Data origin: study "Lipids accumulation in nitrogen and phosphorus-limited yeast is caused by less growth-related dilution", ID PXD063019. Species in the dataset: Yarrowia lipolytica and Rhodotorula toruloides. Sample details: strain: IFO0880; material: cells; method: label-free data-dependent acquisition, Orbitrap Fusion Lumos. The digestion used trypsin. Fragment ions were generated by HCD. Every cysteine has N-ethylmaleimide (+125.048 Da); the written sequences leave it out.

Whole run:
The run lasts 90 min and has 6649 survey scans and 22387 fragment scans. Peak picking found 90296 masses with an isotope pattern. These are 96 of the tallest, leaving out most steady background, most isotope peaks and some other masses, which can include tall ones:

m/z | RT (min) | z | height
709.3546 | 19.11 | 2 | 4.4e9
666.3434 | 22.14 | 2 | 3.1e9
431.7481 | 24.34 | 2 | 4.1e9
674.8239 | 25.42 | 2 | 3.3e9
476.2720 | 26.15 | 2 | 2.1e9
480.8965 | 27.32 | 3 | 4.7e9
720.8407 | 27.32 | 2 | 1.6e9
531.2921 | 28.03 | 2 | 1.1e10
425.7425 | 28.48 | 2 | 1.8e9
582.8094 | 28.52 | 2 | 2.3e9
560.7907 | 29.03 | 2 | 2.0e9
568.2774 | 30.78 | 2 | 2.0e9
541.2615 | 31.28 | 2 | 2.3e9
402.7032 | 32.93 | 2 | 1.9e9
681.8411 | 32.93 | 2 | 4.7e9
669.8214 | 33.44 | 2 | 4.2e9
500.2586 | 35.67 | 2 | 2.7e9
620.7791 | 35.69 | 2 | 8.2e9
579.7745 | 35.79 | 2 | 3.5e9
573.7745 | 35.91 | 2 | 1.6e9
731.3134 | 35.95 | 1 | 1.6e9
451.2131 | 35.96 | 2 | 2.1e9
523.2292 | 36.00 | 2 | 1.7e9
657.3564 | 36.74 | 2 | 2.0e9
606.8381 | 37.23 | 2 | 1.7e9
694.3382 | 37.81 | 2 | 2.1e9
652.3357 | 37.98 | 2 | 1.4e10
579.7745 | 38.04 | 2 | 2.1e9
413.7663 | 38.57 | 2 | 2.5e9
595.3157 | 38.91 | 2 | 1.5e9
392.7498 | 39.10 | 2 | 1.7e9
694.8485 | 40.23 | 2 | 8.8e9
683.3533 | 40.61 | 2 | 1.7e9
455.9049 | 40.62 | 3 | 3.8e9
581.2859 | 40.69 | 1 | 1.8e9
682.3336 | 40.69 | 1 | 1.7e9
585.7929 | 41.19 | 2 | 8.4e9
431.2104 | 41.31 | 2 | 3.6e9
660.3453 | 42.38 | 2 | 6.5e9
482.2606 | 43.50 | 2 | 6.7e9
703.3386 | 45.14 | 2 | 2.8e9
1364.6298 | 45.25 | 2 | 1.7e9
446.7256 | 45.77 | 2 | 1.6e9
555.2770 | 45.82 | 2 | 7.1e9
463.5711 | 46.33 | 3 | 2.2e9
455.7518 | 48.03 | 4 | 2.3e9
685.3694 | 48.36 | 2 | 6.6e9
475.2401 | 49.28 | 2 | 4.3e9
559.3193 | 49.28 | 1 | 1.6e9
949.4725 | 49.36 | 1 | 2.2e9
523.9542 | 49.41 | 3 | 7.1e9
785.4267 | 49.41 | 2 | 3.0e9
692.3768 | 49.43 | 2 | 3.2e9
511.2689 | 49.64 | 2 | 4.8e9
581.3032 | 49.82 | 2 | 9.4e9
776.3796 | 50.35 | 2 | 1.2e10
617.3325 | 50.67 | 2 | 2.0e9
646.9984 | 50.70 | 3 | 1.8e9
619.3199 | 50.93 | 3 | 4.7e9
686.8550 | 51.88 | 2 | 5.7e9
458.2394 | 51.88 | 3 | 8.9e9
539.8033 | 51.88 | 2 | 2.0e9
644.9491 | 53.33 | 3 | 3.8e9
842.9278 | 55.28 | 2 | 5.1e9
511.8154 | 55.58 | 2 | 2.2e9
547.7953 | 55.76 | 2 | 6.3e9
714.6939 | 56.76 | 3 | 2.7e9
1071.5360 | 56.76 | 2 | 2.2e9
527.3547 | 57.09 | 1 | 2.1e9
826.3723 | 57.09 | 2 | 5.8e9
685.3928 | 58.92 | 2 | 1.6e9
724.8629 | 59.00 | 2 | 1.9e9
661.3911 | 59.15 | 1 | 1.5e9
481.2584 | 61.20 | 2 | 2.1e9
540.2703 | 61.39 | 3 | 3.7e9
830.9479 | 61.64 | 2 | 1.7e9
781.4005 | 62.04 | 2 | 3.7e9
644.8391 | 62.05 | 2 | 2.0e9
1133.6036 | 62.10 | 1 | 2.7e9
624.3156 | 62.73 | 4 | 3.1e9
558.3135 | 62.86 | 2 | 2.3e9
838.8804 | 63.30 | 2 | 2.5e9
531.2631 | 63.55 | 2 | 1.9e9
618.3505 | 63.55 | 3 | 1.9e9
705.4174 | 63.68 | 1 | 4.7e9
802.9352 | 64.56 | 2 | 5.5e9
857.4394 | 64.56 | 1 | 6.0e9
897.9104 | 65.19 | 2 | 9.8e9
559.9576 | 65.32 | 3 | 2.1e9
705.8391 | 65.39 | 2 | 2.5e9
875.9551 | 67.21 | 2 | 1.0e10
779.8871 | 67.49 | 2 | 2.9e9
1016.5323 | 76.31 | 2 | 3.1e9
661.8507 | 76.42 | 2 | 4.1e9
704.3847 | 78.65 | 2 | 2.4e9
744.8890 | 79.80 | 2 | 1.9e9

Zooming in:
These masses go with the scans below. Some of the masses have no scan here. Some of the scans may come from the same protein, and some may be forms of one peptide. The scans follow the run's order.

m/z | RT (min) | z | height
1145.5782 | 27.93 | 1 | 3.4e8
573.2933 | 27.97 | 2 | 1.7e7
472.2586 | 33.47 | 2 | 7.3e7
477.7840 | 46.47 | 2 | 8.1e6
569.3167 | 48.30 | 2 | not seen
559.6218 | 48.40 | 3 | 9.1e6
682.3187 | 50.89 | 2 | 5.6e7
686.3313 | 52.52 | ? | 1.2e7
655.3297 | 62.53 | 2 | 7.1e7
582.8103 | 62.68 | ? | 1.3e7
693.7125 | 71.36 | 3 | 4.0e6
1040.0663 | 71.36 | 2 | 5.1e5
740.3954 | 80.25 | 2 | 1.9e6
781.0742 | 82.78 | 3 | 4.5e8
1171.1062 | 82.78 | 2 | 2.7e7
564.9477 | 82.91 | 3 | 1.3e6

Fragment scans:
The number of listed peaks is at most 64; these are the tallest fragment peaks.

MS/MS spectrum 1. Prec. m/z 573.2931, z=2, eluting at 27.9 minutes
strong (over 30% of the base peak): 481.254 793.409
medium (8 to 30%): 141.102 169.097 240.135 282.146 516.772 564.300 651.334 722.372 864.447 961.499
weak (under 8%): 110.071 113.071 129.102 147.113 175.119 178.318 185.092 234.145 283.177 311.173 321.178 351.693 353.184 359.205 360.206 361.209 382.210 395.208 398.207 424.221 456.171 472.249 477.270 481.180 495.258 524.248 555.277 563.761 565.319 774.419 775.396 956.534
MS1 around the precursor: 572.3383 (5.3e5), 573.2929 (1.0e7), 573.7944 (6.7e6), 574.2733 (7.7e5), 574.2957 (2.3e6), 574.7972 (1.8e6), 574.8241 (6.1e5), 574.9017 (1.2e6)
Peak assignments: 147.113 (y1), 234.145 (y2), 321.178 (y3), 477.270 (y5), 564.300 (y6), 651.334 (y7), 722.372 (y8), 793.409 (y9), 864.447 (y10), 961.499 (y11), 481.254 (y11²⁺), 516.772 (y12²⁺), 185.092 (b2), 282.146 (b3), 353.184 (b4), 424.221 (b5), 495.258 (b6), 129.102 (y1-H2O), 775.396 (y9-H2O), 472.249 (y11-H2O²⁺), 141.102 (internal AP-CO), 169.097 (internal AP), 240.135 (internal APA), 311.173 (internal APAA), 398.207 (internal PAAAS)
First choice: [+42.0106]-AAPAAASSGVSSK (99%)

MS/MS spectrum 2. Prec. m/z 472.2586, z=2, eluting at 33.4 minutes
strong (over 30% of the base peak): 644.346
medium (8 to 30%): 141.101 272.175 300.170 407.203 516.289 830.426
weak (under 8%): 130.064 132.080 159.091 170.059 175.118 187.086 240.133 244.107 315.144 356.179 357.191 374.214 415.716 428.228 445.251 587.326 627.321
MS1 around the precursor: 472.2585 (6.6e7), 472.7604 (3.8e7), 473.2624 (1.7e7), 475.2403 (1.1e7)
Peak assignments: 175.118 (y1), 374.214 (y3), 445.251 (y4), 516.289 (y5), 587.326 (y6), 644.346 (y7), 830.426 (y8), 415.716 (y8²⁺), 300.170 (b2), 357.191 (b3), 428.228 (b4), 627.321 (y7-NH3), 407.203 (y8-NH3²⁺), 272.175 (a2), 244.107 (internal WG), 315.144 (internal WGA), 159.091 (immonium W)
First choice: LWGAAAQAR (99%)

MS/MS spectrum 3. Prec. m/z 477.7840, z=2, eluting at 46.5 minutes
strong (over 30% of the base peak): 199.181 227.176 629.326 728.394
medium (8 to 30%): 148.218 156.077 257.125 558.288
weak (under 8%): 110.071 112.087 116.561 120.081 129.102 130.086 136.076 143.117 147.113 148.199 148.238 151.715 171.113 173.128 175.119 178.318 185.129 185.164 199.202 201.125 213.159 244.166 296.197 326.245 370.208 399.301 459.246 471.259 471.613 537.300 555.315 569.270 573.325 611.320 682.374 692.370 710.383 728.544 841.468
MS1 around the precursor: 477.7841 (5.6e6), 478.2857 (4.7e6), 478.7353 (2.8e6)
Peak assignments: 156.077 (y1), 257.125 (y2), 370.208 (y3), 471.259 (y4), 558.288 (y5), 629.326 (y6), 728.394 (y7), 227.176 (b2), 326.245 (b3), 611.320 (y6-H2O), 710.383 (y7-H2O), 199.181 (a2), 143.117 (internal VA-CO), 171.113 (internal VA), 185.164 (internal IV-CO), 213.159 (internal IV), 110.071 (immonium H)
First choice: IIVASTLTH (99%)

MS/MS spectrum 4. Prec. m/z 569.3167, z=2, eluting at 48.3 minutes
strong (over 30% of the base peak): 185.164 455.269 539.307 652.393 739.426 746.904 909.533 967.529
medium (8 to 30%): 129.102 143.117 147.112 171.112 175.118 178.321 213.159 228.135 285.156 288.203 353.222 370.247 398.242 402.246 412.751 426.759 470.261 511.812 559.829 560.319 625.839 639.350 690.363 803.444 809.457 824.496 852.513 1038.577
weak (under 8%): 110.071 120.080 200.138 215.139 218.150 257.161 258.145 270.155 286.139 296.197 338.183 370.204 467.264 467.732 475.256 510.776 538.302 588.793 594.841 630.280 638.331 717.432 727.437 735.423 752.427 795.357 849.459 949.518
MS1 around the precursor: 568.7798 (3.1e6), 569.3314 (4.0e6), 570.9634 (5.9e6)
Peak assignments: 175.118 (y1), 338.183 (y2), 538.302 (y4), 639.350 (y5), 752.427 (y6), 809.457 (y7), 967.529 (y9), 1038.577 (y10), 171.112 (b2), 228.135 (b3), 949.518 (y9-H2O), 475.256 (y9-H2O²⁺), 510.776 (y10-H2O²⁺), 143.117 (a2), 200.138 (a3), 560.319 (precursor-H2O²⁺)
First choice: VAGTGITSLYR (99%)

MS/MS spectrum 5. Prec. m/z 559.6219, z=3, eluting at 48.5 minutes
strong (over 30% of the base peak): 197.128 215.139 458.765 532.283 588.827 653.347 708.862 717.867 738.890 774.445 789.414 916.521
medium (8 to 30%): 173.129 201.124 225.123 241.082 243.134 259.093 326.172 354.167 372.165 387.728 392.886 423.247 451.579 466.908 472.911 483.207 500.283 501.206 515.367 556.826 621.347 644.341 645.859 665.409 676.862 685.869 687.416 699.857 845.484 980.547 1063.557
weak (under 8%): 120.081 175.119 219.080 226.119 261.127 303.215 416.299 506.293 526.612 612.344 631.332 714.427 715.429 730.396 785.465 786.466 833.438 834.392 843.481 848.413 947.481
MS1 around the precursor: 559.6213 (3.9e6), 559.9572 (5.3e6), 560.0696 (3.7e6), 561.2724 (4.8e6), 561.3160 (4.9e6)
Peak assignments: 303.215 (y2), 416.299 (y3), 515.367 (y4), 687.416 (y6), 774.445 (y7), 387.728 (y7²⁺), 845.484 (y8), 423.247 (y8²⁺), 916.521 (y9), 458.765 (y9²⁺), 1063.557 (y10), 532.283 (y10²⁺), 588.827 (y11²⁺), 653.347 (y12²⁺), 717.867 (y13²⁺), 243.134 (b2), 500.283 (y10-CH4SO²⁺), 556.826 (y11-CH4SO²⁺), 621.347 (y12-CH4SO²⁺), 644.341 (y12-H2O²⁺), 685.869 (y13-CH4SO²⁺), 708.862 (y13-H2O²⁺), 225.123 (b2-H2O), 354.167 (b3-H2O), 483.207 (b4-H2O), 215.139 (a2), 219.080 (internal M[+15.9949]A), 241.082 (internal EE-H2O), 259.093 (internal EE), 261.127 (internal IM[+15.9949])
First choice: ELEEIM[+15.9949]AASGDVIRK (99%)

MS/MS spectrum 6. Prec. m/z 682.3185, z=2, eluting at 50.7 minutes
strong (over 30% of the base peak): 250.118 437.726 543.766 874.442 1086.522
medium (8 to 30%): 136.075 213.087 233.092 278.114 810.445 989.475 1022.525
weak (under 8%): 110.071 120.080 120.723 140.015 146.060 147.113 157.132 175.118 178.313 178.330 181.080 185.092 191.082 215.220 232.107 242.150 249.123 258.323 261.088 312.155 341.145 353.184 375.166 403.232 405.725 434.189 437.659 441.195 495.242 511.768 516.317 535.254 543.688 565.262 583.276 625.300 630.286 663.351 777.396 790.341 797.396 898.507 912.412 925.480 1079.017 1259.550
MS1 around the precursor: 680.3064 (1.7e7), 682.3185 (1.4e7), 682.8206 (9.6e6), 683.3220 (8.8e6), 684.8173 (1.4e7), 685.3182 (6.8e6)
Peak assignments: 175.118 (y1), 403.232 (y3), 516.317 (y4), 663.351 (y5), 777.396 (y6), 874.442 (y7), 437.726 (y7²⁺), 989.475 (y8), 495.242 (y8²⁺), 1086.522 (y9), 543.766 (y9²⁺), 625.300 (y10²⁺), 278.114 (b2), 375.166 (b3), 810.445 (y7-CH4SO), 405.725 (y7-CH4SO²⁺), 925.480 (y8-CH4SO), 1022.525 (y9-CH4SO), 511.768 (y9-CH4SO²⁺), 535.254 (y9-NH3²⁺), 261.088 (b2-NH3), 250.118 (a2), 185.092 (internal PD-CO), 213.087 (internal PD), 136.075 (immonium Y)
First choice: NYPDPNM[+15.9949]IIDR (99%)

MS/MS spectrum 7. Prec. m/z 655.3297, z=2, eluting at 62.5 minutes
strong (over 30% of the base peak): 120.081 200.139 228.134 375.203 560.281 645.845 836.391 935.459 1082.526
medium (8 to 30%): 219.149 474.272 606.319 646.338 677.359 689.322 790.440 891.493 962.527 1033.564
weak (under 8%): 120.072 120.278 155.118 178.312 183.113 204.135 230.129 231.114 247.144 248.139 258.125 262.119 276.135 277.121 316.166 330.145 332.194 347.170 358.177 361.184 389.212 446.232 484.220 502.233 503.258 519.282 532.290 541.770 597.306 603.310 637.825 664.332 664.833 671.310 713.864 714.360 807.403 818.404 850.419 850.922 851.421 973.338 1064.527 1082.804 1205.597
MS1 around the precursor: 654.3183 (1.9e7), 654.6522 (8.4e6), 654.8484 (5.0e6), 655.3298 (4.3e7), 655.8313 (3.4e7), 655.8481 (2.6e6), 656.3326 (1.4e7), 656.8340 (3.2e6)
Peak assignments: 204.135 (y2), 332.194 (y3), 389.212 (y4), 446.232 (y5), 503.258 (y6), 560.281 (y7), 689.322 (y8), 836.391 (y9), 935.459 (y10), 1082.526 (y11), 541.770 (y11²⁺), 228.134 (b2), 375.203 (b3), 474.272 (b4), 807.403 (b7), 671.310 (y8-H2O), 1064.527 (y11-H2O), 358.177 (b3-NH3), 200.139 (a2), 219.149 (internal FV-CO), 247.144 (internal FV), 277.121 (internal FE), 120.081 (immonium F)
First choice: NLFVFEGGGGQGK (99%)
Likely interfering peptide: QFAATIASSVSAR, charge 2, m/z 654.85; its peaks: 276.135 (b2), 347.170 (b3), 606.319 (y6), 677.359 (y7), 790.440 (y8), 891.493 (y9), 962.527 (y10), 1033.564 (y11)

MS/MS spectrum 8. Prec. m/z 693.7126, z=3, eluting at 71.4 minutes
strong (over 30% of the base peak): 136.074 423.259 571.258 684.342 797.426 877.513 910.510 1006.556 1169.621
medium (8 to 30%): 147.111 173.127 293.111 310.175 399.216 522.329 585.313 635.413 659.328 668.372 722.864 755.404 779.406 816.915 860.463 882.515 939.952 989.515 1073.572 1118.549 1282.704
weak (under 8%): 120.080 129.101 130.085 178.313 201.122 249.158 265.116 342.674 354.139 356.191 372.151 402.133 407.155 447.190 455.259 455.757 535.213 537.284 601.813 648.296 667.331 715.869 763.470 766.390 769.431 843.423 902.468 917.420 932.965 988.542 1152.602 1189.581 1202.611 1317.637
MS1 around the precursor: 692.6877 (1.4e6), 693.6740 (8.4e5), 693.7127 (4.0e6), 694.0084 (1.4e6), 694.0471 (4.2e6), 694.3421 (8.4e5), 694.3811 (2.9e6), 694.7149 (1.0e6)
Peak assignments: 147.111 (y1), 310.175 (y2), 423.259 (y3), 522.329 (y4), 635.413 (y5), 763.470 (y6), 877.513 (y7), 1006.556 (y8), 1169.621 (y9), 585.313 (y9²⁺), 1282.704 (y10), 571.258 (b5), 684.342 (b6), 342.674 (b6²⁺), 797.426 (b7), 910.510 (b8), 455.757 (b8²⁺), 1073.572 (b9), 537.284 (b9²⁺), 1202.611 (b10), 601.813 (b10²⁺), 722.864 (b12²⁺), 779.406 (b13²⁺), 129.101 (y1-H2O), 130.085 (y1-NH3), 988.542 (y8-H2O), 1152.602 (y9-NH3), 769.431 (a7), 882.515 (a8), 265.116 (internal YE-CO), 293.111 (internal YE), 354.139 (internal ENQ-H2O), 356.191 (internal NQL), 372.151 (internal ENQ), 407.155 (internal YEN), 455.259 (internal NQLV), 535.213 (internal YENQ), 136.074 (immonium Y)
First choice: RQNGDILLYENQLVLYK (99%)

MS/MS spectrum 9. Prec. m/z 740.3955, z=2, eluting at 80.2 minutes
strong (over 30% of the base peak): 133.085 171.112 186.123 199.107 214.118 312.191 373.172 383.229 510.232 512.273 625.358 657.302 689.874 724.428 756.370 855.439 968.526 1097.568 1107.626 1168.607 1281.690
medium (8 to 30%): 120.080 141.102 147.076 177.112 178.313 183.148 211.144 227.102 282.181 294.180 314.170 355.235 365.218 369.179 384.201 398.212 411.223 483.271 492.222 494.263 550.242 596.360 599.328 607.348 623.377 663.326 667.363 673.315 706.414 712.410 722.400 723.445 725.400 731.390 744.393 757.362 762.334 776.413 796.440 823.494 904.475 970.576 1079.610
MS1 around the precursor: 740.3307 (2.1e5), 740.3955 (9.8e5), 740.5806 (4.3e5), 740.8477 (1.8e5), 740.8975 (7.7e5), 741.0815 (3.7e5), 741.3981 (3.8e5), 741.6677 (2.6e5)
Peak assignments: 147.076 (y1), 373.172 (y3), 510.232 (y4), 657.302 (y5), 756.370 (y6), 855.439 (y7), 968.526 (y8), 1097.568 (y9), 1168.607 (y10), 1281.690 (y11), 689.874 (y12²⁺), 199.107 (b2), 312.191 (b3), 383.229 (b4), 512.273 (b5), 625.358 (b6), 724.428 (b7), 823.494 (b8), 1107.626 (b10), 667.363 (b12²⁺), 492.222 (y4-H2O), 294.180 (b3-H2O), 365.218 (b4-H2O), 494.263 (b5-H2O), 607.348 (b6-H2O), 706.414 (b7-H2O), 171.112 (a2), 355.235 (a4), 731.390 (precursor-H2O²⁺), 183.148 (internal PL-CO), 211.144 (internal PL), 227.102 (internal PE), 282.181 (internal PLA), 314.170 (internal LAE), 411.223 (internal PLAE), 483.271 (internal VVFH), 623.377 (internal PLAELV), 120.080 (immonium F)
First choice: TPLAELVVFHPEQ (99%)

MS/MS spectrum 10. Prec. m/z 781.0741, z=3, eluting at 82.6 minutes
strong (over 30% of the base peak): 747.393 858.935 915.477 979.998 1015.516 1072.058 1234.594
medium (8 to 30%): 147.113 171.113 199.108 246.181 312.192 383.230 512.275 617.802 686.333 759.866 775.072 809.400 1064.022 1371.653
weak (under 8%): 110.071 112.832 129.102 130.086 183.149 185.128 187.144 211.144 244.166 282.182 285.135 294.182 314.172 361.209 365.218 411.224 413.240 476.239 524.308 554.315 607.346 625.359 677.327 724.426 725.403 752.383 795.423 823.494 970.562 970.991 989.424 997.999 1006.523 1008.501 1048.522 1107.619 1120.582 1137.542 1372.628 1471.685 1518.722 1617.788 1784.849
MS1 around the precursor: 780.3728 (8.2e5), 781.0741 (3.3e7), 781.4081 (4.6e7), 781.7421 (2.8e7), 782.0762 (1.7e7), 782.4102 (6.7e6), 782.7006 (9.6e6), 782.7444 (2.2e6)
Compared with scan 9, the neutral mass is about 861.42 Da heavier. The peaks in common include scan 9's b2, b3, b4, b5, b6, b7, b8 and b10. Shifted by that mass: scan 9's y1 to 1008.501 (y8 here), y3 to 1234.594 (y10 here), y4 to 1371.653 (y11 here), y5 to 1518.722 (y12 here), y6 to 1617.788 (y13 here).
Peak assignments: 147.113 (y1), 246.181 (y2), 361.209 (y3), 476.239 (y4), 752.383 (y6), 1008.501 (y8), 1137.542 (y9), 1234.594 (y10), 617.802 (y10²⁺), 1371.653 (y11), 686.333 (y11²⁺), 1518.722 (y12), 759.866 (y12²⁺), 1617.788 (y13), 809.400 (y13²⁺), 858.935 (y14²⁺), 915.477 (y15²⁺), 979.998 (y16²⁺), 1015.516 (y17²⁺), 1072.058 (y18²⁺), 1120.582 (y19²⁺), 747.393 (y19³⁺), 199.108 (b2), 312.192 (b3), 383.230 (b4), 512.275 (b5), 625.359 (b6), 724.426 (b7), 823.494 (b8), 970.562 (b9), 1107.619 (b10), 554.315 (b10²⁺), 795.423 (b14²⁺), 1048.522 (b18²⁺), 129.102 (y1-H2O), 130.086 (y1-NH3), 677.327 (y11-H2O²⁺), 970.991 (y16-H2O²⁺), 294.182 (b3-H2O), 365.218 (b4-H2O), 607.346 (b6-H2O), 171.113 (a2), 775.072 (precursor-H2O³⁺), 183.149 (internal PL-CO), 185.128 (internal LA), 211.144 (internal PL), 282.182 (internal PLA), 285.135 (internal FH), 314.172 (internal LAE), 411.224 (internal PLAE), 413.240 (internal AELV), 524.308 (internal PLAEL), 110.071 (immonium H)
First choice: TPLAELVVFHPEQQYLDDVK (99%)

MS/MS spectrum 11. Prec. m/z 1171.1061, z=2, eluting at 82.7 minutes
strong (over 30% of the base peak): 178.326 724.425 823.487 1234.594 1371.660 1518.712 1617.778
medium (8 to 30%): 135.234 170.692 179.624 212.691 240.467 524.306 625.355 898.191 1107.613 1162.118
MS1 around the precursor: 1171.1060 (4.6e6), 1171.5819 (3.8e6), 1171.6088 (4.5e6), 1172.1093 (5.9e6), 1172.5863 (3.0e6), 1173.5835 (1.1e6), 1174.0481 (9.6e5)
Same neutral mass as scan 10, in a different charge state and at about the same time. Shared peaks include that scan's b6, b7, b8, b10, y10, y11, y12 and y13.
Peak assignments: 1234.594 (y10), 1371.660 (y11), 1518.712 (y12), 1617.778 (y13), 625.355 (b6), 724.425 (b7), 823.487 (b8), 1107.613 (b10), 1162.118 (precursor-H2O²⁺), 524.306 (internal PLAEL)
First choice: TPLAELVVFHPEQQYLDDVK (90%)

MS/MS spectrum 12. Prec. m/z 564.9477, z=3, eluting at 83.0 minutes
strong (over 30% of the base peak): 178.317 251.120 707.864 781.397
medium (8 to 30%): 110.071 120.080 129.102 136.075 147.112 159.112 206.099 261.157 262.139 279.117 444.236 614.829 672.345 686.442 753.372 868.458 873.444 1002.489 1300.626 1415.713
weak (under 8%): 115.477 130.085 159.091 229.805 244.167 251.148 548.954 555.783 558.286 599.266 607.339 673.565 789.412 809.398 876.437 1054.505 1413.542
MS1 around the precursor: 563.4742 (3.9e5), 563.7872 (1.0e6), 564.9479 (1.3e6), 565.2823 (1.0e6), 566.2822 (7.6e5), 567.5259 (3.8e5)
Peak assignments: 147.112 (y1), 262.139 (y2), 607.339 (y5), 873.444 (y7), 1002.489 (y8), 558.286 (y9²⁺), 614.829 (y10²⁺), 672.345 (y11²⁺), 707.864 (y12²⁺), 781.397 (y13²⁺), 279.117 (b2), 129.102 (y1-H2O), 130.085 (y1-NH3), 251.120 (a2), 110.071 (immonium H), 120.080 (immonium F)
First choice: MFADLLEHEFVVDK (99%)

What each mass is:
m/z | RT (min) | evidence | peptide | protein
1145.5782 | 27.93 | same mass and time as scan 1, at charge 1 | [+42.0106]-AAPAAASSGVSSK | Mitochondrial pyruvate carrier (A0A2T0A4X2)
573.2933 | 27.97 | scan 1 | [+42.0106]-AAPAAASSGVSSK | Mitochondrial pyruvate carrier (A0A2T0A4X2)
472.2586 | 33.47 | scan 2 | LWGAAAQAR | BY PROTMAP: gi|472581022|gb|EMS18783.1| SUMO-activating enzyme subunit 1 [Rhodosporidium toruloides NP11] gi|647402747|emb|CDR48963.1| RHTO0S21e02630g1_1 [Rhodosporidium toruloides] (A0A0K3CJH2)
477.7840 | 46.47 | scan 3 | IIVASTLTH | Isoleucine--tRNA ligase, cytoplasmic (A0A2T0AEL0)
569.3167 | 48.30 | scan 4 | VAGTGITSLYR | Mitochondrial pyruvate carrier (A0A2T0A4X2)
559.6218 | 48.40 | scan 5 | ELEEIM[+15.9949]AASGDVIRK | Isoleucine--tRNA ligase, cytoplasmic (A0A2T0AEL0)
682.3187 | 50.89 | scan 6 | NYPDPNM[+15.9949]IIDR | Isoleucine--tRNA ligase, cytoplasmic (A0A2T0AEL0)
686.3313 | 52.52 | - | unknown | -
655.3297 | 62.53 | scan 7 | NLFVFEGGGGQGK | BY PROTMAP: gi|472581022|gb|EMS18783.1| SUMO-activating enzyme subunit 1 [Rhodosporidium toruloides NP11] gi|647402747|emb|CDR48963.1| RHTO0S21e02630g1_1 [Rhodosporidium toruloides] (A0A0K3CJH2)
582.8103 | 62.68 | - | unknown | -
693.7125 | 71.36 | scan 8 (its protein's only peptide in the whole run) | RQNGDILLYENQLVLYK | Coatomer subunit zeta (A0A061B0A6) (rests on one peptide)
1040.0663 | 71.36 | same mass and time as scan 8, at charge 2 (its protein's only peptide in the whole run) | RQNGDILLYENQLVLYK | Coatomer subunit zeta (A0A061B0A6) (rests on one peptide)
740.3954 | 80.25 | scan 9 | TPLAELVVFHPEQ | Isoleucine--tRNA ligase, cytoplasmic (A0A2T0AEL0)
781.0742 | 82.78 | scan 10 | TPLAELVVFHPEQQYLDDVK | Isoleucine--tRNA ligase, cytoplasmic (A0A2T0AEL0)
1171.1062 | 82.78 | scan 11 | TPLAELVVFHPEQQYLDDVK | Isoleucine--tRNA ligase, cytoplasmic (A0A2T0AEL0)
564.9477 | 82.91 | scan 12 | MFADLLEHEFVVDK | BY PROTMAP: gi|472581022|gb|EMS18783.1| SUMO-activating enzyme subunit 1 [Rhodosporidium toruloides NP11] gi|647402747|emb|CDR48963.1| RHTO0S21e02630g1_1 [Rhodosporidium toruloides] (A0A0K3CJH2)

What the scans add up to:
- Scans 1 and 4: 2 peptides of Mitochondrial pyruvate carrier (AAT19DRAFT_15773, A0A2T0A4X2). These scans cover residues 2-14 and 90-100 of its 134 residues.
- Scans 2, 7 and 12: 3 peptides of BY PROTMAP: gi|472581022|gb|EMS18783.1| SUMO-activating enzyme subunit 1 [Rhodosporidium toruloides NP11] gi|647402747|emb|CDR48963.1| RHTO0S21e02630g1_1 [Rhodosporidium toruloides] (FGENESH: predicted gene_9.4, A0A0K3CJH2). These scans cover residues 25-33, 166-179 and 317-329 of its 335 residues.
- Scans 3, 5, 6, 9, 10 and 11: 5 peptides of Isoleucine--tRNA ligase, cytoplasmic (AAT19DRAFT_13446, A0A2T0AEL0). These scans cover residues 408-416, 646-656, 886-905 and 1065-1079 of its 1117 residues.